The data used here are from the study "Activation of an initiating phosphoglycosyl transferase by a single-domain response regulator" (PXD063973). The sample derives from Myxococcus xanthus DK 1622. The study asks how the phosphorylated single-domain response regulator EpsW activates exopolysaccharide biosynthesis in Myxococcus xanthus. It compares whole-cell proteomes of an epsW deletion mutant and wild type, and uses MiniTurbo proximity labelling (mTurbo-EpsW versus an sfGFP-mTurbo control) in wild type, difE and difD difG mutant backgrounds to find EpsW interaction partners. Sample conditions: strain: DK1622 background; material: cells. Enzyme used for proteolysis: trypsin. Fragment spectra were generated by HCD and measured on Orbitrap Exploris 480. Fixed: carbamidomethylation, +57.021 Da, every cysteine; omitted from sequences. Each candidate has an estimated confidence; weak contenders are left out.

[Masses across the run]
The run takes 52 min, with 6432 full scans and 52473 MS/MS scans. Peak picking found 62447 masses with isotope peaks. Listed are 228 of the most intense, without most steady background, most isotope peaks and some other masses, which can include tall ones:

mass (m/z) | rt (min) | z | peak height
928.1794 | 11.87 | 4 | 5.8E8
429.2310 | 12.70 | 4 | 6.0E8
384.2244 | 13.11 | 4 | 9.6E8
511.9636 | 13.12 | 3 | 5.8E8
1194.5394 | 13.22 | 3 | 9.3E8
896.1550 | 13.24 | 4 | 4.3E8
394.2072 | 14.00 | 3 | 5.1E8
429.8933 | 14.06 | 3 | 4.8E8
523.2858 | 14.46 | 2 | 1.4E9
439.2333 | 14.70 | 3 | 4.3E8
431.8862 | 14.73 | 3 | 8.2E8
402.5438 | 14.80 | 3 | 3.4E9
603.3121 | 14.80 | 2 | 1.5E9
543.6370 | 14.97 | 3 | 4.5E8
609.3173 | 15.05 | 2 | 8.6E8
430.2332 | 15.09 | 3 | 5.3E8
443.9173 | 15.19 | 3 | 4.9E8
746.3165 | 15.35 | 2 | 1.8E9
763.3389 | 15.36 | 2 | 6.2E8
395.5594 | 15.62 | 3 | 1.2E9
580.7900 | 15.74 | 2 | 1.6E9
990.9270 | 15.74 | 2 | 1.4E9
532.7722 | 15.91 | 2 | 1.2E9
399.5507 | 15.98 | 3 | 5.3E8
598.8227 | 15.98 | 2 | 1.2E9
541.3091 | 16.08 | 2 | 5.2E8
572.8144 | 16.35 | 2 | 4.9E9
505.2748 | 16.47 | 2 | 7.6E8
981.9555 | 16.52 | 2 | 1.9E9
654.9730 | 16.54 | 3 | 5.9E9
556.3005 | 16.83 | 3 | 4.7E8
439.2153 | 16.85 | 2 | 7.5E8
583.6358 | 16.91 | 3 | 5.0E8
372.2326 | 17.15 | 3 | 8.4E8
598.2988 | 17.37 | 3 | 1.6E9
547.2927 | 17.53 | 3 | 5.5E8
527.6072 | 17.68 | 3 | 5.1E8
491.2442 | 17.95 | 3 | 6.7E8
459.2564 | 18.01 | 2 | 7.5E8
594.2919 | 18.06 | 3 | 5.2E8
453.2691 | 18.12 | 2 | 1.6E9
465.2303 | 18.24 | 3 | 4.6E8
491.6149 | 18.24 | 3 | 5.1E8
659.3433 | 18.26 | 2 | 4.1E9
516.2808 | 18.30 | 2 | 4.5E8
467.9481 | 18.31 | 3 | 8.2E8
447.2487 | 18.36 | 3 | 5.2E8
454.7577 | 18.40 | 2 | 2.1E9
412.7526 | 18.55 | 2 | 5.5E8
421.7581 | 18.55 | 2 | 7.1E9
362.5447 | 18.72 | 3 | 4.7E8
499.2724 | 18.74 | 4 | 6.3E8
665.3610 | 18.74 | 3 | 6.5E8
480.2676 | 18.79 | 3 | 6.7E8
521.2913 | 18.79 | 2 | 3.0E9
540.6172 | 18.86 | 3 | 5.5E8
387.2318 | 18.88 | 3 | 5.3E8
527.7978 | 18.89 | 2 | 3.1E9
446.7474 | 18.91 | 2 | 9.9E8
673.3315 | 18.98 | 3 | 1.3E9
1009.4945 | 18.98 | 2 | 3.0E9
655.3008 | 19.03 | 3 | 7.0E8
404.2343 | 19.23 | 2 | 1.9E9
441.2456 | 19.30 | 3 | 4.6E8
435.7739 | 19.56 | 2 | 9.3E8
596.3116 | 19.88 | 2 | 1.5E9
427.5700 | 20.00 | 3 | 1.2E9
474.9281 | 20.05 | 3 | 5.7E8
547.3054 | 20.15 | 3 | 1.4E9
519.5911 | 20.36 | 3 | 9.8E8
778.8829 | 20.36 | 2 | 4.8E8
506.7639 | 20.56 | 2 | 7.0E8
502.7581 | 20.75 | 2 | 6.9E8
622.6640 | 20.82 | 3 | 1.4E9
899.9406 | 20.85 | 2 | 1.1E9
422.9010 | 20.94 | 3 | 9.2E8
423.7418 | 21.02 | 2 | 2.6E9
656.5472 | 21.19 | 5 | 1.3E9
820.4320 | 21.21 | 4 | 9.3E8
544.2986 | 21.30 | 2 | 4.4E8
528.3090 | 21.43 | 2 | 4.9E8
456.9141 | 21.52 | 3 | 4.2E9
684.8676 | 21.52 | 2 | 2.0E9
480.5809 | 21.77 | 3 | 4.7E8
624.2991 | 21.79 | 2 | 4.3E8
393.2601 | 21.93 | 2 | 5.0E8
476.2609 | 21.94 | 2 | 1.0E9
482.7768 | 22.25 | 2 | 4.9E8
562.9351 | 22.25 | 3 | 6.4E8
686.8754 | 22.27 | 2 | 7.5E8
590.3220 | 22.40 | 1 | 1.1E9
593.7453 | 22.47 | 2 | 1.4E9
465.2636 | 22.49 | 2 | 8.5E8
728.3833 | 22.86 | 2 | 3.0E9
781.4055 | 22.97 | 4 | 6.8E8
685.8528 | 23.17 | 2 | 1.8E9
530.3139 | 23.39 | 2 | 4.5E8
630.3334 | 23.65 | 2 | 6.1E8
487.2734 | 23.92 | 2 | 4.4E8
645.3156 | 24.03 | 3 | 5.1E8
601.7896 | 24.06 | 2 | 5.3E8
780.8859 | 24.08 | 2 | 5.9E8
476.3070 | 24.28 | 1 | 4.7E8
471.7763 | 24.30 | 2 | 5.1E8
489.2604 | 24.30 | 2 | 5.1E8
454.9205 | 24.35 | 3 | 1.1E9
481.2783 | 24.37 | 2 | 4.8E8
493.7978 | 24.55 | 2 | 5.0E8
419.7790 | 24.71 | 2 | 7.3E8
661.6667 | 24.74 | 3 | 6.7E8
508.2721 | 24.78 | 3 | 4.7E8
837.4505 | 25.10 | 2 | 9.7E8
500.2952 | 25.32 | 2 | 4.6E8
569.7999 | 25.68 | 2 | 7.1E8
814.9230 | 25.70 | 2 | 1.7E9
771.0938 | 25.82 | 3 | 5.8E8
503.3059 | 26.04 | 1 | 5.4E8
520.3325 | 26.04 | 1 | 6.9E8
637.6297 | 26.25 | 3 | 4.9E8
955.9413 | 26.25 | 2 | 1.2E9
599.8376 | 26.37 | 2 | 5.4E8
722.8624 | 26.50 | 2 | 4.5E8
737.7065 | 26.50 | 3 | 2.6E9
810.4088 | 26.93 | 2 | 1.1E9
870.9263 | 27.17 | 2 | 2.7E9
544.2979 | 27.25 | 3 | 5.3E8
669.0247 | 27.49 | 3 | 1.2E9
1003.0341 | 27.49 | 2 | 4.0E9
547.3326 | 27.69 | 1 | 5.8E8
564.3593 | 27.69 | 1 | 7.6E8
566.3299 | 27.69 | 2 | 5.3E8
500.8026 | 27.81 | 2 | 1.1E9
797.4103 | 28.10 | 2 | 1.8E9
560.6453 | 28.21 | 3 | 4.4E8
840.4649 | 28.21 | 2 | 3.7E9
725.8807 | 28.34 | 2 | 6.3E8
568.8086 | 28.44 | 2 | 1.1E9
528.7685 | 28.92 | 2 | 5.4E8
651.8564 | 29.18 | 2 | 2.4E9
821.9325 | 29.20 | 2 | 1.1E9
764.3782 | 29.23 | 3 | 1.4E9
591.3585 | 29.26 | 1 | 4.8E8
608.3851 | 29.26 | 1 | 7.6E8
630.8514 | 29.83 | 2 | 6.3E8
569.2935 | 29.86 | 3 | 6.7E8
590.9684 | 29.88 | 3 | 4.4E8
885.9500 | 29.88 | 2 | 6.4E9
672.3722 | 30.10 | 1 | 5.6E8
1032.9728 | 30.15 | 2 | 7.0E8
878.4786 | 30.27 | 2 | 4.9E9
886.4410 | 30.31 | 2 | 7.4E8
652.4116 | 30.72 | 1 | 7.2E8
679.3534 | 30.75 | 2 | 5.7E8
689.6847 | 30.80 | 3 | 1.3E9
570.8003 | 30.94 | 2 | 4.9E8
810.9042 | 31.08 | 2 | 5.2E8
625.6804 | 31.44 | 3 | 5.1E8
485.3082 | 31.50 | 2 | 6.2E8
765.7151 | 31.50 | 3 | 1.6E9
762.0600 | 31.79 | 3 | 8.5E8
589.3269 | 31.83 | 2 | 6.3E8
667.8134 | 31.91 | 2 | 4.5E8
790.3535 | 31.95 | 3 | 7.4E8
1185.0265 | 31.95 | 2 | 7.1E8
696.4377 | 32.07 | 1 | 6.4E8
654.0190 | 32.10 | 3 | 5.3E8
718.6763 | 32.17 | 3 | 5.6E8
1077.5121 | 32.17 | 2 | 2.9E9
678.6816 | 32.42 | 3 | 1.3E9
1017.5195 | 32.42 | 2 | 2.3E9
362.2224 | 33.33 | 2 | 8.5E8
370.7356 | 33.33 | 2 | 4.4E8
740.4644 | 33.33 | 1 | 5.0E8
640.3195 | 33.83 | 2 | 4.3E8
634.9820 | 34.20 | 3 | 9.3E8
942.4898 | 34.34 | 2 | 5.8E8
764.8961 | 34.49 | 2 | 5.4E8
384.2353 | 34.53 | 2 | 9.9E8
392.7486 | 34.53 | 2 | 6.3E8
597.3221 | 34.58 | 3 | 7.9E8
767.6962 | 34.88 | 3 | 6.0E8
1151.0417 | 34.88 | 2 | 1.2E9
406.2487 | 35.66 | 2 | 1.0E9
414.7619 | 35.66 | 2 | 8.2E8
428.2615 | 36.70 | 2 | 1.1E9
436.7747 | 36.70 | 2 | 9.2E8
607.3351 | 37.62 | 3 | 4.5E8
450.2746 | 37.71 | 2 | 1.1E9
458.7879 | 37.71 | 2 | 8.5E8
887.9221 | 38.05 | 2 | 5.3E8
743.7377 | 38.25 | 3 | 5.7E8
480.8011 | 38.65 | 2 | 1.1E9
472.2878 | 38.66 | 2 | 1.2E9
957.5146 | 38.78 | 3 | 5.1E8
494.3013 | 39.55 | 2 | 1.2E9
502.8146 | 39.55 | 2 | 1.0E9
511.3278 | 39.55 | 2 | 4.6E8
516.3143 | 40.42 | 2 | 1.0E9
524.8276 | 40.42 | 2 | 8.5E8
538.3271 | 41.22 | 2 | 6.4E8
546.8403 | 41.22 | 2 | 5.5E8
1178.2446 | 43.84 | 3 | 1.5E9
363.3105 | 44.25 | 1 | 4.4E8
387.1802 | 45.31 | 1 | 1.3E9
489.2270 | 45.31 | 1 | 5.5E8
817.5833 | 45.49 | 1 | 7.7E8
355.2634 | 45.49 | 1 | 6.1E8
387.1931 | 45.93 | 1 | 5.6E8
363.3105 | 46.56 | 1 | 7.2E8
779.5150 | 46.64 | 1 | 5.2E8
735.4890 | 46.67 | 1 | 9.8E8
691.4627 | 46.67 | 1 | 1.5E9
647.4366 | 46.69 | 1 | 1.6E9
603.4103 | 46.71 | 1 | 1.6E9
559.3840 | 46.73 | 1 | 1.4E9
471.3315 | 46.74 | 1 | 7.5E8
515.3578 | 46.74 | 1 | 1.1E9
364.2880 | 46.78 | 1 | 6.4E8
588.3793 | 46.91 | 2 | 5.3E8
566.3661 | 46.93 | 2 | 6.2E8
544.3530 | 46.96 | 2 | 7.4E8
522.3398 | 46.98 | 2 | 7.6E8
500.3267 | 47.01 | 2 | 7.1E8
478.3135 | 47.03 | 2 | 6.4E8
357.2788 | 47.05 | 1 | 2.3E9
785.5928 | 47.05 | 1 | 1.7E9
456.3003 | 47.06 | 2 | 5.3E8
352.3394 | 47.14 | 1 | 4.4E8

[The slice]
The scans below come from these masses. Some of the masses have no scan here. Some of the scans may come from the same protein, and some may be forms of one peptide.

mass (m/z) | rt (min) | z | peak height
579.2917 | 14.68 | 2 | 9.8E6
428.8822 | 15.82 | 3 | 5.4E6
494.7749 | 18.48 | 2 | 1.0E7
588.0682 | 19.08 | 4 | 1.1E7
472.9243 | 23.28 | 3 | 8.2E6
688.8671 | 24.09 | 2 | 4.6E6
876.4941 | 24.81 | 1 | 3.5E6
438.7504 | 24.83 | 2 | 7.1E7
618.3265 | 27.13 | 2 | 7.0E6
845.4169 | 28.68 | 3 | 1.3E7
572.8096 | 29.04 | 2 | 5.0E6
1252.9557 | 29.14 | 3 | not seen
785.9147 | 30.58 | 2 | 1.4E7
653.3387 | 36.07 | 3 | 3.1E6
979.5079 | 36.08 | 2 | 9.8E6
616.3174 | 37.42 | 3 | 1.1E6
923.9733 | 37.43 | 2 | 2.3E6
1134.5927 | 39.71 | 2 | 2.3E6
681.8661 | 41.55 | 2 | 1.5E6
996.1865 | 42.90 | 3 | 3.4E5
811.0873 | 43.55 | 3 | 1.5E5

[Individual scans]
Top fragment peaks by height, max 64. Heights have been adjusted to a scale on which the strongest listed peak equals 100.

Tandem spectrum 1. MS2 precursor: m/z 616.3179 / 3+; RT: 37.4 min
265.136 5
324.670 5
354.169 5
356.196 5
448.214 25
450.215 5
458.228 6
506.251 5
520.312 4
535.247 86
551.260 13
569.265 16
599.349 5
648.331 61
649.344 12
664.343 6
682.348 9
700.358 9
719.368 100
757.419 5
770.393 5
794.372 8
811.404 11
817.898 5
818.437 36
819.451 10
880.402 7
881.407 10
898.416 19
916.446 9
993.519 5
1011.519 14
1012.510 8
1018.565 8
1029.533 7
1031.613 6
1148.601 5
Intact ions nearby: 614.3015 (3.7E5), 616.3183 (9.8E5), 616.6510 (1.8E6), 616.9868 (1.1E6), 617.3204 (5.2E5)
Peak annotations: 448.214 y4; 535.247 y5 +S; 648.331 y6 +L; 324.670 y6^2+; 719.368 y7 +A; 818.437 y8 +V; 1018.565 y10 +SL; 700.358 b6; 354.169 b3-H2O; 682.348 b6-H2O; 898.416 b8-H2O; 458.228 int LENT
Potential peptides:
- ELENTLESLVALSSEGR (prob. 90%)

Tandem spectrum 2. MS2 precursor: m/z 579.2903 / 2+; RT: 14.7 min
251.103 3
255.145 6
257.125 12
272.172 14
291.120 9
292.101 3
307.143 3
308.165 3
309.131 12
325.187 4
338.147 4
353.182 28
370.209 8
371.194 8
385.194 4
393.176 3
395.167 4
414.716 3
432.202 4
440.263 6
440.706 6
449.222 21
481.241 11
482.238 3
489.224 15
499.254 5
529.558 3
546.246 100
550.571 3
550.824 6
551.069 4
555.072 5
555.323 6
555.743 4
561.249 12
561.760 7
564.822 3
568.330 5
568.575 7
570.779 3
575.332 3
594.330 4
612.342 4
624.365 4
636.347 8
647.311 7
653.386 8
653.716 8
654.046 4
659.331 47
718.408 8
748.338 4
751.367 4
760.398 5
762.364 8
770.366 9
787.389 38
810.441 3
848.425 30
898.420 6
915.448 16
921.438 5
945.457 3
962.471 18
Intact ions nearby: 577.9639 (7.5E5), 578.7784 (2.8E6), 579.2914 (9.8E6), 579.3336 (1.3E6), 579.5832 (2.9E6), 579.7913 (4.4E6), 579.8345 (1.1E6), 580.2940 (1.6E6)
Peak annotations: 272.172 y2 +PR; 432.202 y3 +C; 489.224 y4 +G; 546.246 y5 +G; 659.331 y6 +L; 787.389 y7 +Q; 915.448 y8 +Q; 371.194 b3 +ELQ; 499.254 b4 +Q; 612.342 b5 +L; 255.145 y2-NH3; 770.366 y7-NH3; 898.420 y8-NH3; 353.182 b3-H2O; 481.241 b4-H2O; 594.330 b5-H2O; 570.779 prec-NH3^2+; 257.125 int QQ; 370.209 int LQQ
Potential peptides:
- ELQQLGGCPR (prob. 99%)
Further peaks fit a co-eluting peptide: GHNPDSNIFR/2 at m/z 578.78, with 309.131 b3; 636.347 y5; 848.425 y7; 962.471 y8

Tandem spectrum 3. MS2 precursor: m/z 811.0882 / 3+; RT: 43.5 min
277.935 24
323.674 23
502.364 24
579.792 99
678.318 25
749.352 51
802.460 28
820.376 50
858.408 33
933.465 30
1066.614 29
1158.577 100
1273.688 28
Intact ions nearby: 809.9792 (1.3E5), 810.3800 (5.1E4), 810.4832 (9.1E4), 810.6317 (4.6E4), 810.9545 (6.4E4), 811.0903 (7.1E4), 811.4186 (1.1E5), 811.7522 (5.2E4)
Peak annotations: 749.352 y7; 820.376 y8 +A; 933.465 y9 +I; 1158.577 y11 +PQ; 579.792 y11^2+; 1273.688 b11
Potential peptides:
- WLLEADVLGYLPQIAATESEGR (prob. 60%)

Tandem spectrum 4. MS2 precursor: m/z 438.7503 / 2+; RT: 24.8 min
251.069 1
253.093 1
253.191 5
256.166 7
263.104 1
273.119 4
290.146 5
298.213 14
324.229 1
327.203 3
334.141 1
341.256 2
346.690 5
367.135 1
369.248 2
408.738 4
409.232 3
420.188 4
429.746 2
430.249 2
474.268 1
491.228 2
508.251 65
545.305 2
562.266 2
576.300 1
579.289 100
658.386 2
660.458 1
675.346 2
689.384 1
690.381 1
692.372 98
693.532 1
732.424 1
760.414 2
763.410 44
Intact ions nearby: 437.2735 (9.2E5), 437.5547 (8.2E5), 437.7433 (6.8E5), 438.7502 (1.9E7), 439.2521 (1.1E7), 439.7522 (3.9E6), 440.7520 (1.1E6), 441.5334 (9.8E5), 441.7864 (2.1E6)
Peak annotations: 579.289 y5; 290.146 y5^2+; 692.372 y6 +L; 346.690 y6^2+; 763.410 y7 +A; 298.213 b3 +LAL; 562.266 y5-NH3; 675.346 y6-NH3; 429.746 prec-H2O^2+
Potential peptides:
- LALEGAFR (prob. 90%)

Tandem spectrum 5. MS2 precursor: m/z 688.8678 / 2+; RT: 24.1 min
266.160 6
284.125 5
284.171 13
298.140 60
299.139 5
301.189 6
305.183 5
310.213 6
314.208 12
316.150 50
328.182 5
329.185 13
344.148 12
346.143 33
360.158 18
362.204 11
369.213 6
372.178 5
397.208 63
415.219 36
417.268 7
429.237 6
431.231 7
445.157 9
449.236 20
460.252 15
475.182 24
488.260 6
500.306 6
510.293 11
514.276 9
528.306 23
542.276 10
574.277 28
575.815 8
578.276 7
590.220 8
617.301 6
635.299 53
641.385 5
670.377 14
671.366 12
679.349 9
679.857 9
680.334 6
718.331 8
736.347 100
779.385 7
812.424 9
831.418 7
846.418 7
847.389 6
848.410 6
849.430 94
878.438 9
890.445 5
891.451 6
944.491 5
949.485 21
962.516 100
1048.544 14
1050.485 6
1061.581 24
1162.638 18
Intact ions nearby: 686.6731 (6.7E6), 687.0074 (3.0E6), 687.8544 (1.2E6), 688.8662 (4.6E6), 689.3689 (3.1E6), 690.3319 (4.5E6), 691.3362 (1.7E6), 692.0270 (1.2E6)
Peak annotations: 305.183 y3 +TGK; 362.204 y4 +G; 449.236 y5 +S; 578.276 y6 +E; 635.299 y7 +G; 736.347 y8 +T; 849.430 y9 +I; 962.516 y10 +L; 1061.581 y11 +V; 1162.638 y12 +T; 316.150 b3 +DVT; 415.219 b4 +V; 528.306 b5 +L; 641.385 b6 +I; 718.331 y8-H2O; 831.418 y9-H2O; 298.140 b3-H2O; 397.208 b4-H2O; 510.293 b5-H2O; 500.306 a5; 679.857 prec-H2O^2+; 314.208 int TVL
Potential peptides:
- DVTVLITGESGTGK (prob. 99%)

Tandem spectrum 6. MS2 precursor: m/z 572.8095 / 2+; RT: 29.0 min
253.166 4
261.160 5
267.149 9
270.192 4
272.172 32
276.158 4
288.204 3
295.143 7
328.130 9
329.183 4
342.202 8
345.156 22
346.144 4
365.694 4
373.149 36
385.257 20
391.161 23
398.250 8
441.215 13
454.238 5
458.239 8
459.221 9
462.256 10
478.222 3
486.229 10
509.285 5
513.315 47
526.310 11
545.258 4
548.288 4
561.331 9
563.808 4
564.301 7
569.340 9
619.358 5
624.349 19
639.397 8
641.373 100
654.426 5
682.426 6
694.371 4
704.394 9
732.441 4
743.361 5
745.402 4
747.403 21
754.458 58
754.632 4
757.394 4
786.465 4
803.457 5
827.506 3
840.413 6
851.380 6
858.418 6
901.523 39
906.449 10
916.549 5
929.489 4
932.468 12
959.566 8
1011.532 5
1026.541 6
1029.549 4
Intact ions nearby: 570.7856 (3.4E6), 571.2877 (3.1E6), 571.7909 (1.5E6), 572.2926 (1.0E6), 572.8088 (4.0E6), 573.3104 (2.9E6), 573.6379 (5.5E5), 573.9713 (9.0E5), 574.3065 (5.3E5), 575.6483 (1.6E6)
Peak annotations: 272.172 y2 +RP; 385.257 y3 +L; 513.315 y4 +Q; 641.373 y5 +Q; 754.458 y6 +L; 901.523 y7 +F; 391.161 b3 +ENF; 1029.549 b8; 624.349 y5-NH3; 373.149 b3-H2O; 1011.532 b8-H2O; 563.808 prec-H2O^2+; 564.301 prec-NH3^2+; 261.160 int FL; 270.192 int LR; 398.250 int QLR; 526.310 int QQLR
Potential peptides:
- ENFLQQLRP (prob. 99%)

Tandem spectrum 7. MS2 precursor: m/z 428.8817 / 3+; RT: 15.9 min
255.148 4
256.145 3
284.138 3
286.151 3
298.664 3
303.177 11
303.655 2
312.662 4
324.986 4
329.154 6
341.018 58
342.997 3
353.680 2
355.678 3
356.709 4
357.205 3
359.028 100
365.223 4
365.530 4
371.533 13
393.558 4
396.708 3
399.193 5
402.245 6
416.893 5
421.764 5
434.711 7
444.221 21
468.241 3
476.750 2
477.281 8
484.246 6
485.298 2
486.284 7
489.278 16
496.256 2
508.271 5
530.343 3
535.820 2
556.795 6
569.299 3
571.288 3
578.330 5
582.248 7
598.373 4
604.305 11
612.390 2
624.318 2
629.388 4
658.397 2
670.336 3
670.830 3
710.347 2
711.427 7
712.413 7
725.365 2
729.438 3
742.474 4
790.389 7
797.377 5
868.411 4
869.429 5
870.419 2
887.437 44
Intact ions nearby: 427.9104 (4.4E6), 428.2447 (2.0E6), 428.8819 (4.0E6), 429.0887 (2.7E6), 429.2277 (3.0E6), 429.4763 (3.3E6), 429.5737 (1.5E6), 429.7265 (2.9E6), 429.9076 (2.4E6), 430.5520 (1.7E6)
Peak annotations: 303.177 y2 +QR; 402.245 y3 +V; 489.278 y4 +S; 604.305 y5 +D; 790.389 y6 +W; 887.437 y7 +P; 444.221 y7^2+; 508.271 y8^2+ +K; 556.795 y9^2+ +P; 371.533 y9^3+; 286.151 y2-NH3; 869.429 y7-H2O; 870.419 y7-NH3; 624.318 int PKPWD
Potential peptides:
- GDPKPWDSVQR (prob. 99%)

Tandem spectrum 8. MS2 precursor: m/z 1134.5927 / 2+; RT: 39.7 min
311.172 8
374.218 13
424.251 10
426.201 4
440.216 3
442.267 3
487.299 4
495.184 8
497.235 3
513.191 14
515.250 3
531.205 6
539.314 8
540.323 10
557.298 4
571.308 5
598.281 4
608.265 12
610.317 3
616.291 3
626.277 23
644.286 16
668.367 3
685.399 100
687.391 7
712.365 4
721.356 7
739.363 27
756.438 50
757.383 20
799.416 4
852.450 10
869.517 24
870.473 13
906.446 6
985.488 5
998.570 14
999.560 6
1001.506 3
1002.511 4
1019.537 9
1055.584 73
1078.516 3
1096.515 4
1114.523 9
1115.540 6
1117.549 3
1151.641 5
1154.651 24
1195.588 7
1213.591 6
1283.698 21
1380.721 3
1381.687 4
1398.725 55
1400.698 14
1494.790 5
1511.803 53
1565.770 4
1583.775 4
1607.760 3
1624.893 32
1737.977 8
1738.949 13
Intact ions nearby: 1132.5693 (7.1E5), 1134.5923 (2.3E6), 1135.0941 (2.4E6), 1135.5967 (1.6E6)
Peak annotations: 374.218 y3 +QAR; 487.299 y4 +L; 685.399 y6 +PT; 756.438 y7 +A; 869.517 y8 +L; 998.570 y9 +E; 1055.584 y10 +G; 1154.651 y11 +V; 1283.698 y12 +E; 1398.725 y13 +D; 1511.803 y14 +L; 1624.893 y15 +L; 1737.977 y16 +L; 531.205 b6; 644.286 b7 +L; 757.383 b8 +L; 870.473 b9 +L; 985.488 b10 +D; 1114.523 b11 +E; 1213.591 b12 +V; 1583.775 b16; 668.367 y6-NH3; 1380.721 y13-H2O; 1381.687 y13-NH3; 1494.790 y14-NH3; 513.191 b6-H2O; 626.277 b7-H2O; 739.363 b8-H2O; 852.450 b9-H2O; 1096.515 b11-H2O; 1195.588 b12-H2O; 1565.770 b16-H2O; 616.291 a7
Potential peptides:
- EADGGTLLLDEVGELAPTLQAR (prob. 99%)

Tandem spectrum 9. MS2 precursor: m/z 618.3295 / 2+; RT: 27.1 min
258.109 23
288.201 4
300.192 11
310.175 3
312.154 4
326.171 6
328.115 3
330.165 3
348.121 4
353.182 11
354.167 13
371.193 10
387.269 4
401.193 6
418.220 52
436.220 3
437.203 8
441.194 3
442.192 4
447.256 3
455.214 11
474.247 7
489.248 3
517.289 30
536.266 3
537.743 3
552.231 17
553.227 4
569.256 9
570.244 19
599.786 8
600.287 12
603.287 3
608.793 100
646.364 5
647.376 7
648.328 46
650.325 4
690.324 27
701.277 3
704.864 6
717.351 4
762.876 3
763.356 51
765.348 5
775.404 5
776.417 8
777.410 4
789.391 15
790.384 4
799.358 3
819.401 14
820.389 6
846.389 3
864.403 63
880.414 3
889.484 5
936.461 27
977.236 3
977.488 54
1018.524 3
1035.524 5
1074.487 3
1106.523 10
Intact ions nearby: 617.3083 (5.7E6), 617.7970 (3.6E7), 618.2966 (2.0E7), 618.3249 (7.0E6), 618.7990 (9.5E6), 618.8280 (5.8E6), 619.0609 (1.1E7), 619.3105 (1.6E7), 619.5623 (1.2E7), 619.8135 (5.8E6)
Peak annotations: 474.247 y4; 603.287 y5 +E; 690.324 y6 +S; 789.391 y7 +V; 936.461 y8 +F; 1035.524 y9 +V; 300.192 b3 +SLV; 447.256 b4 +F
Potential peptides:
- SLVFVSEPMAR (prob. 90%)
Further peaks fit a co-eluting peptide: QELTDMVWGR/2 at m/z 617.80, with 258.109 b2; 371.193 b3; 418.220 y3; 517.289 y4; 648.328 y5; 763.356 y6; 864.403 y7; 977.488 y8; 1106.523 y9

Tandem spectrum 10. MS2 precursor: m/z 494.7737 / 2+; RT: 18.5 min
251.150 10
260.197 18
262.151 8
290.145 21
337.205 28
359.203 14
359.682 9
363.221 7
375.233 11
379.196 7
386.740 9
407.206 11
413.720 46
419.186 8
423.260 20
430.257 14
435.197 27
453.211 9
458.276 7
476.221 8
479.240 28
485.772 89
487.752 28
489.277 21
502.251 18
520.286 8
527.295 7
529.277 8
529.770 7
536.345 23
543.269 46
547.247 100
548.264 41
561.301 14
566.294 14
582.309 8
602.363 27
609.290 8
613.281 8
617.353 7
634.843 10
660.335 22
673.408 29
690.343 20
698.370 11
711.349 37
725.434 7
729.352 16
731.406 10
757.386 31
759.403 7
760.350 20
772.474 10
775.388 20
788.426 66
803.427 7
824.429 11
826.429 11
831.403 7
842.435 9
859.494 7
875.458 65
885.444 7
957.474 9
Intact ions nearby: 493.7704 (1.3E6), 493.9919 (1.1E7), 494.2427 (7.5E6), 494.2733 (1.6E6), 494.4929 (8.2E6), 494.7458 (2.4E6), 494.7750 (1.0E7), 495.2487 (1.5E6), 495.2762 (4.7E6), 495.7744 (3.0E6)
Peak annotations: 262.151 y2 +SR; 375.233 y3 +L; 489.277 y4 +N; 602.363 y5 +L; 731.406 y6 +E; 788.426 y7 +G; 875.458 y8 +S; 485.772 prec-H2O^2+
Potential peptides:
- LSGELNLSR (prob. 99%)
Further peaks fit a co-eluting peptide: LNHHPVQMQMPIGAEDR/4 at m/z 493.99, with 290.145 y2; 419.186 y3; 502.251 b4; 547.247 y5; 660.335 y6; 698.370 b6; 757.386 y7; 826.429 b7; 957.474 b8

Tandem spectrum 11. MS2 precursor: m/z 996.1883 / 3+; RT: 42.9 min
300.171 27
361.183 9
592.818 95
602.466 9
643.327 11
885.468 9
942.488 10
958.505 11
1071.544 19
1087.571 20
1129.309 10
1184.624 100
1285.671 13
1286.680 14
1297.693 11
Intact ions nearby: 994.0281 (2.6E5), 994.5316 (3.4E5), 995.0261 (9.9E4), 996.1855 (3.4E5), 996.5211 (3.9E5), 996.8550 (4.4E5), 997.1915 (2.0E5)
Peak annotations: 361.183 y3 +GER; 1087.571 y11; 592.818 y12^2+ +P; 1285.671 y13 +T; 958.505 y19^2+; 300.171 b2 +LW; 942.488 b8; 1071.544 b9 +E; 1184.624 b10 +L; 1297.693 b11 +L; 1286.680 y13 iso1
Potential peptides:
- LWLSAEELELLGLSM(ox)TPPATLATTAGER (prob. 90%)

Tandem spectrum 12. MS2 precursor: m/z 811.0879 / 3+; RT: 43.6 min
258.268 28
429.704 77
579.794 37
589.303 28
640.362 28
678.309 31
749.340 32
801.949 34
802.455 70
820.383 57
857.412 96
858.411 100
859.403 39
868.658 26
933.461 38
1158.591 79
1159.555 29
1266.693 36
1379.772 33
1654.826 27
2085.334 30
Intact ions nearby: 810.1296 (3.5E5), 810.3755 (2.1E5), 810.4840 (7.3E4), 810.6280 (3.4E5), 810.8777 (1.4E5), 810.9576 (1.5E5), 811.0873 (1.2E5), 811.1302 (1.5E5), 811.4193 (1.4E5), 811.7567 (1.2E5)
Peak annotations: 678.309 y6; 749.340 y7 +A; 820.383 y8 +A; 933.461 y9 +I; 1158.591 y11 +PQ; 579.794 y11^2+
Potential peptides:
- WLLEADVLGYLPQIAATESEGR (prob. 60%)

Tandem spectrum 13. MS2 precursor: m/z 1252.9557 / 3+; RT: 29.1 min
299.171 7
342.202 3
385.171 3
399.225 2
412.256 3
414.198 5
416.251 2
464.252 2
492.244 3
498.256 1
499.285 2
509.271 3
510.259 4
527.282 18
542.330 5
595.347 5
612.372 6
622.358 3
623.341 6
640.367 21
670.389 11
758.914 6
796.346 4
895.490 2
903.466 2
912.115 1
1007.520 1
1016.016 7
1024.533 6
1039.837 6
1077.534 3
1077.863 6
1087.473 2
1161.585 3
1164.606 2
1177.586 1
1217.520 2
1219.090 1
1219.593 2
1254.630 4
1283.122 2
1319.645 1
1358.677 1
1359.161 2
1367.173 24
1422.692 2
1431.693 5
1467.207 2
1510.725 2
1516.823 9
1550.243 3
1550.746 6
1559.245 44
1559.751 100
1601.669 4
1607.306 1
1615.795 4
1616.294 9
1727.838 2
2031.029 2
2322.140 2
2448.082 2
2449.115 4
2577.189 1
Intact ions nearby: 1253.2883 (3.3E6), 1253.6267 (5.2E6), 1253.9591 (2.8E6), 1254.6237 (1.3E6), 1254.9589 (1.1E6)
Peak annotations: 542.330 y6; 670.389 y8 +GA; 1164.606 y13; 1516.823 y16 +PVR; 758.914 y16^2+; 903.466 y19^2+ +SSD; 2031.029 y22 +PGA; 1016.016 y22^2+; 2322.140 y25 +SGF; 1161.585 y25^2+; 1219.090 y26^2+ +D; 1283.122 y28^2+ +GA; 1367.173 y30^2+ +PA; 1431.693 y31^2+ +E; 1467.207 y32^2+ +A; 1510.725 y33^2+ +S; 1559.245 y34^2+ +P; 1615.795 y35^2+ +L; 342.202 b3 +LDL; 399.225 b4 +G; 527.282 b5 +Q; 640.367 b6 +L; 895.490 b9 +PSA; 1024.533 b10 +E; 1422.692 b30^2+; 1550.243 y34-H2O^2+; 1550.746 y34-NH3^2+; 509.271 b5-H2O; 510.259 b5-NH3; 622.358 b6-H2O; 623.341 b6-NH3; 499.285 a5; 612.372 a6; 299.171 int LGQ; 385.171 int PSAE; 412.256 int LGQL; 414.198 int DLGQ; 1219.593 y26^2+ iso1; 1559.751 y34^2+ iso1; 1616.294 y35^2+ iso1
Potential peptides:
- LDLGQLPSAEPAGADSGFPGASSDPVRPGPQDGAPGAGLK (prob. 90%)

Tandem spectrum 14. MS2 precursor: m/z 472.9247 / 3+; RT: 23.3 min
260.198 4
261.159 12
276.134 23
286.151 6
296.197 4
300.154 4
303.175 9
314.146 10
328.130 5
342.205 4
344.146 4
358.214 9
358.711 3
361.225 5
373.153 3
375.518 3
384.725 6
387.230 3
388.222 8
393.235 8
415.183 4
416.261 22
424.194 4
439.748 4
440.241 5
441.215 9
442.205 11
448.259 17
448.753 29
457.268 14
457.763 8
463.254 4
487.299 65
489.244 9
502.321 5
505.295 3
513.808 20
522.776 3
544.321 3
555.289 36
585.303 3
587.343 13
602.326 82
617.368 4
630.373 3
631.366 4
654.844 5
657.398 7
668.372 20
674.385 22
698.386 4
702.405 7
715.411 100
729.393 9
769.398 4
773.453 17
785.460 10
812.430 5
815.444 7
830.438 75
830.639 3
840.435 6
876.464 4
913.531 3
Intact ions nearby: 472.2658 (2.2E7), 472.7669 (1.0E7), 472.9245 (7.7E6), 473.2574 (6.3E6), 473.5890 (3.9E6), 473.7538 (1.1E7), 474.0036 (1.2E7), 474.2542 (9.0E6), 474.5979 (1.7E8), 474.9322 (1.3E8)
Against scan 6, this peptide measures about 272.15 Da heavier. Moved by the same mass: scan 6's y2 to 544.321 (y5 here), y3 to 657.398 (y6 here), y4 to 785.460 (y7 here), y5 to 913.531 (y8 here).
Peak annotations: 388.222 y4; 544.321 y5 +R; 657.398 y6 +L; 785.460 y7 +Q; 393.235 y7^2+; 913.531 y8 +Q; 457.268 y8^2+; 513.808 y9^2+ +L; 587.343 y10^2+ +F; 384.725 y7-NH3^2+; 448.259 y8-H2O^2+; 448.753 y8-NH3^2+; 505.295 y9-NH3^2+; 373.153 b3-H2O; 555.289 b9-NH3^2+
Potential peptides:
- ENFLQQLRPGSK (prob. 99%)
Further peaks fit a co-eluting peptide: DLLDALQR/2 at m/z 472.26, with 342.205 b3; 416.261 y3; 487.299 y4; 602.326 y5; 715.411 y6

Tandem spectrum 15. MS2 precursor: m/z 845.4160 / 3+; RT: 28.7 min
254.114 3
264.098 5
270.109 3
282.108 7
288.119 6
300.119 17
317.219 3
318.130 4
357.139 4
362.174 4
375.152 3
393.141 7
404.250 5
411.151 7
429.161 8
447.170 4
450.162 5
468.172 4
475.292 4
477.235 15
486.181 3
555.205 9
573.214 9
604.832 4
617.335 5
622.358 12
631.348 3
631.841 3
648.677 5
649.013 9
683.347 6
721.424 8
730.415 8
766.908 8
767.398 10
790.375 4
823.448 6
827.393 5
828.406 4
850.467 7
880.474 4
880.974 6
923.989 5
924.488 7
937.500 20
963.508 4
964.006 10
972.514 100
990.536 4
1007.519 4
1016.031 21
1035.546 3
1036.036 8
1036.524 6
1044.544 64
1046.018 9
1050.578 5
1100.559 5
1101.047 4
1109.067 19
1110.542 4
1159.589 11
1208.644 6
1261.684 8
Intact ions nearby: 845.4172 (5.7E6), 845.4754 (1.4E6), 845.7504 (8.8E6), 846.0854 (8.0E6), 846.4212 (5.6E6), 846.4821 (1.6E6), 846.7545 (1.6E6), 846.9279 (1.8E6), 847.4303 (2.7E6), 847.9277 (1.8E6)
Peak annotations: 317.219 y3 +GIK; 404.250 y4 +S; 475.292 y5 +A; 622.358 y6 +F; 721.424 y7 +V; 850.467 y8 +E; 937.500 y9 +S; 1050.578 y10 +L; 1261.684 y12 +PN; 631.348 y12^2+; 766.908 y14^2+ +RD; 823.448 y15^2+ +L; 880.474 y16^2+ +N; 923.989 y17^2+ +S; 972.514 y18^2+ +P; 1016.031 y19^2+ +S; 1044.544 y20^2+ +G; 1109.067 y21^2+ +E; 1159.589 y22^2+ +T; 318.130 b3 +EST; 447.170 b4 +E; 963.508 y18-H2O^2+; 964.006 y18-NH3^2+; 1007.519 y19-NH3^2+; 1035.546 y20-H2O^2+; 1036.036 y20-NH3^2+; 1100.559 y21-NH3^2+; 300.119 b3-H2O; 429.161 b4-H2O; 486.181 b5-H2O; 573.214 b6-H2O; 790.375 b15-H2O^2+; 270.109 int TEG-H2O; 288.119 int TEG; 375.152 int STEG; 683.347 int PSNLRD; 880.974 y16^2+ iso1; 924.488 y17^2+ iso1
Potential peptides:
- ESTEGSPSNLRDPNLSEVFASGIK (prob. 70%)
- ESTEGSPSNLRDPNLSEVFASGLK (prob. 30%)

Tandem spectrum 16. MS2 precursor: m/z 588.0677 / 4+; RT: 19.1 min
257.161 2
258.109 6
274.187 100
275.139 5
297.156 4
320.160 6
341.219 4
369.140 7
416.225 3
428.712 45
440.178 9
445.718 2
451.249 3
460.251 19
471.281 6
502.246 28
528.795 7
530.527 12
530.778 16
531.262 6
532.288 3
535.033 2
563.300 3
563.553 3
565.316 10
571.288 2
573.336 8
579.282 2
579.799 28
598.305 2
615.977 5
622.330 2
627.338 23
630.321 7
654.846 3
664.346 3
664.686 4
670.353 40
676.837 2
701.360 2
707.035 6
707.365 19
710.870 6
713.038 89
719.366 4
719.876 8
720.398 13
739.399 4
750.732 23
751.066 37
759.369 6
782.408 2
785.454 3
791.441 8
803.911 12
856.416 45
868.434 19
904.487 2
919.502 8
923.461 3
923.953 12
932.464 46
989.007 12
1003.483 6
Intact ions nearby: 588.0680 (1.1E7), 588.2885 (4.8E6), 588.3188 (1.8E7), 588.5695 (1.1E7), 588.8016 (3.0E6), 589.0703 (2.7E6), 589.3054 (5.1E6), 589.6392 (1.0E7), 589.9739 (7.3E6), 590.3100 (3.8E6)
Peak annotations: 274.187 y2 +VR; 785.454 y7; 471.281 y8^2+ +R; 528.795 y9^2+ +D; 532.288 y14^3+; 565.316 y15^3+ +V; 627.338 y17^3+ +GE; 670.353 y18^3+ +E; 713.038 y19^3+ +Q; 535.033 y19^4+; 750.732 y20^3+ +L; 563.300 y20^4+; 341.219 b3 +VLQ; 257.161 y2-NH3; 563.553 y20^4+ iso1; 751.066 y20^3+ iso1
Potential peptides:
- VLQEGEVRPVGEDRPVTVDVR (prob. 50%)
- VIQEGEVRPVGEDRPVTVDVR (prob. 50%)
Further peaks fit a co-eluting peptide: TAFPEVDGSPR/2 at m/z 588.29, with 320.160 b3; 416.225 y4; 630.321 y6; 856.416 y8; 1003.483 y9

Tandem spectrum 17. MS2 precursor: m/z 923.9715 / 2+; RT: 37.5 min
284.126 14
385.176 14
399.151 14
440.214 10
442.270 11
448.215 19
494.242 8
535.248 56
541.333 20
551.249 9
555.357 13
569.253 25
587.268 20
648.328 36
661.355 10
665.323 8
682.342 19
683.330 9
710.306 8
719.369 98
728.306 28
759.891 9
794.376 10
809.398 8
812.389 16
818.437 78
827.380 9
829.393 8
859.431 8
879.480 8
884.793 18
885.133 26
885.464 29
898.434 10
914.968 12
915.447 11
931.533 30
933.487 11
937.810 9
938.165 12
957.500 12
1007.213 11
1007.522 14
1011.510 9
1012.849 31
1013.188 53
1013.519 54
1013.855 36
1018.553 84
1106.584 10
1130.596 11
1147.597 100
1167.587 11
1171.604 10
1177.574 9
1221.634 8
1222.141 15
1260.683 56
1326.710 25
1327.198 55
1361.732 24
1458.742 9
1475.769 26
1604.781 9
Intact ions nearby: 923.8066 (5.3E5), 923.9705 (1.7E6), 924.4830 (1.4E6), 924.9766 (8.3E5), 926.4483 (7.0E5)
Same neutral mass as scan 1, at another charge and at about the same time. Shared peaks include that scan's y4, y5, y6, y7, y8 and y10.
Peak annotations: 448.215 y4; 535.248 y5 +S; 648.328 y6 +L; 719.369 y7 +A; 818.437 y8 +V; 1018.553 y10 +SL; 1147.597 y11 +E; 1260.683 y12 +L; 1361.732 y13 +T; 1475.769 y14 +N; 587.268 b5; 829.393 b7 +LE; 1458.742 y14-NH3; 569.253 b5-H2O; 682.342 b6-H2O; 683.330 b6-NH3; 1011.510 b9-H2O; 914.968 prec-H2O^2+
Potential peptides:
- ELENTLESLVALSSEGR (prob. 99%)

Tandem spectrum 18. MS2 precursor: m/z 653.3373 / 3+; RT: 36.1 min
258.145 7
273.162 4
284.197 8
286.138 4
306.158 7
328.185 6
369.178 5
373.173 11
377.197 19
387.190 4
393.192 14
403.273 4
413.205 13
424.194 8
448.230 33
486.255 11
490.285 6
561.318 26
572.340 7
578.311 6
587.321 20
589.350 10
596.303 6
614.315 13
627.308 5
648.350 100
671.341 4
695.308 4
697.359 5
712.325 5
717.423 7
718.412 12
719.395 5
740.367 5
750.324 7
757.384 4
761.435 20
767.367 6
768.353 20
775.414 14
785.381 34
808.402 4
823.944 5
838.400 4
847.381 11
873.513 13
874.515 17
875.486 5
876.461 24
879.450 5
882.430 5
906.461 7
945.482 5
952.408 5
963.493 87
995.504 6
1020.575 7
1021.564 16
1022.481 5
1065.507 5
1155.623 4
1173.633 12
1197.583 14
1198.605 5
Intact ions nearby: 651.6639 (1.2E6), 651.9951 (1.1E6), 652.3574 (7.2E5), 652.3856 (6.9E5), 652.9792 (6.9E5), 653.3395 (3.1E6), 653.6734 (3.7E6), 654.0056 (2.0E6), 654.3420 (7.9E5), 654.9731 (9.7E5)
Peak annotations: 306.158 y2 +MR; 377.197 y3 +A; 448.230 y4 +A; 561.318 y5 +L; 648.350 y6 +S; 761.435 y7 +I; 876.461 y8 +D; 963.493 y9 +S; 1173.633 y11 +PL; 587.321 y11^2+; 258.145 b3 +SAV; 373.173 b4 +D; 486.255 b5 +L; 614.315 b6 +Q; 671.341 b7 +G; 785.381 b8 +N; 882.430 b9 +P; 995.504 b10 +L; 1197.583 b12 +SD; 945.482 y9-H2O; 1155.623 y11-H2O; 578.311 y11-H2O^2+; 596.303 b6-H2O; 767.367 b8-H2O; 768.353 b8-NH3; 1065.507 b11-NH3; 757.384 a8; 286.138 int AVD; 328.185 int VDL; 413.205 int PLSD
Potential peptides:
- SAVDLQGNPLSDISLAAMR (prob. 99%)

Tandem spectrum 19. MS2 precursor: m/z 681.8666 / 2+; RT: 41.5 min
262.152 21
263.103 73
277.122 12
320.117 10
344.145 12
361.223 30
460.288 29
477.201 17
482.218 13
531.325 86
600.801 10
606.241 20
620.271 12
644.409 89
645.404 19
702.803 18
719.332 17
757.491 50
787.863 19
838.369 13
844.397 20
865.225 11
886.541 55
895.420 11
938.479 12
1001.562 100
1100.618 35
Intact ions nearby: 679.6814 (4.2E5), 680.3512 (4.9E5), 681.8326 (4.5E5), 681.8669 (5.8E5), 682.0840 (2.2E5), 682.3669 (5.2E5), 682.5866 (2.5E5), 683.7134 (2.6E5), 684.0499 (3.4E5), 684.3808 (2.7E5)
Peak annotations: 262.152 y2 +SR; 361.223 y3 +V; 460.288 y4 +V; 531.325 y5 +A; 644.409 y6 +L; 757.491 y7 +L; 886.541 y8 +E; 1001.562 y9 +D; 1100.618 y10 +V; 263.103 b2 +FD; 477.201 b4 +VD; 606.241 b5 +E; 719.332 b6 +L; 344.145 int VDE
Potential peptides:
- FDVDELLAVVSR (prob. 99%)

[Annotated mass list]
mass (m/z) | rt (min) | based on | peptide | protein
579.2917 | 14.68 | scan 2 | ELQQLGGCPR | Uncharacterized protein (Q1D4F9)
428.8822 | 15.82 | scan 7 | GDPKPWDSVQR | Uncharacterized protein (Q1D4F9)
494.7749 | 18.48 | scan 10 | LSGELNLSR | Sigma-54 dependent DNA-binding reponse regulator (Q1D5T0)
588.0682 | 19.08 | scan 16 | VLQEGEVRPVGEDRPVTVDVR (I or L uncertain) | Sigma-54 dependent DNA-binding reponse regulator (Q1D5T0)
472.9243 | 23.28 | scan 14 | ENFLQQLRPGSK | Uncharacterized protein (Q1D4F9)
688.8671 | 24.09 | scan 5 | DVTVLITGESGTGK | Sigma-54 dependent DNA-binding reponse regulator (Q1D5T0)
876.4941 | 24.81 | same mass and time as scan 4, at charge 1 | LALEGAFR | Sigma-54 dependent DNA-binding reponse regulator (Q1D5T0)
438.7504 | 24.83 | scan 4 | LALEGAFR | Sigma-54 dependent DNA-binding reponse regulator (Q1D5T0)
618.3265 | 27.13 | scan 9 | SLVFVSEPMAR | Sigma-54 dependent DNA-binding reponse regulator (Q1D5T0)
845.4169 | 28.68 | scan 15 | ESTEGSPSNLRDPNLSEVFASGIK (I or L uncertain) | Uncharacterized protein (Q1D4F9)
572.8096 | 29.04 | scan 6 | ENFLQQLRP | Uncharacterized protein (Q1D4F9)
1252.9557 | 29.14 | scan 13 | LDLGQLPSAEPAGADSGFPGASSDPVRPGPQDGAPGAGLK | Sigma-54 dependent DNA-binding reponse regulator (Q1D5T0)
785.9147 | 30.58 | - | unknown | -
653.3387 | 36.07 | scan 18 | SAVDLQGNPLSDISLAAMR | Uncharacterized protein (Q1D4F9)
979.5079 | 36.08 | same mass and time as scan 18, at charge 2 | SAVDLQGNPLSDISLAAMR | Uncharacterized protein (Q1D4F9)
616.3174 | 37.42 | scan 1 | ELENTLESLVALSSEGR | Sigma-54 dependent DNA-binding reponse regulator (Q1D5T0)
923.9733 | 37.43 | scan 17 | ELENTLESLVALSSEGR | Sigma-54 dependent DNA-binding reponse regulator (Q1D5T0)
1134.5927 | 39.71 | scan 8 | EADGGTLLLDEVGELAPTLQAR | Sigma-54 dependent DNA-binding reponse regulator (Q1D5T0)
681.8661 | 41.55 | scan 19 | FDVDELLAVVSR | Sigma-54 dependent DNA-binding reponse regulator (Q1D5T0)
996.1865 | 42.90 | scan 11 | LWLSAEELELLGLSM(ox)TPPATLATTAGER | Uncharacterized protein (Q1D4F9)
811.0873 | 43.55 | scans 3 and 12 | WLLEADVLGYLPQIAATESEGR (uncertain) | Uncharacterized protein (Q1D4F9), if the peptide is right

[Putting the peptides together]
- Scans 1, 4, 5, 8, 9, 10, 13, 16, 17 and 19: 9 peptides of Sigma-54 dependent DNA-binding reponse regulator (MXAN_3811, Q1D5T0). These scans cover residues 114-125, 139-158, 170-183, 239-260, 264-284, 296-303 and 368-424 of its 477 residues.
- Scans 2, 6, 7, 11, 14, 15 and 18: 7 peptides of Uncharacterized protein (MXAN_4289, Q1D4F9). These scans cover residues 33-51, 213-240, 294-304, 343-352, 407-430 and 444-455 of its 496 residues. Scans 3 and 12 may belong here too.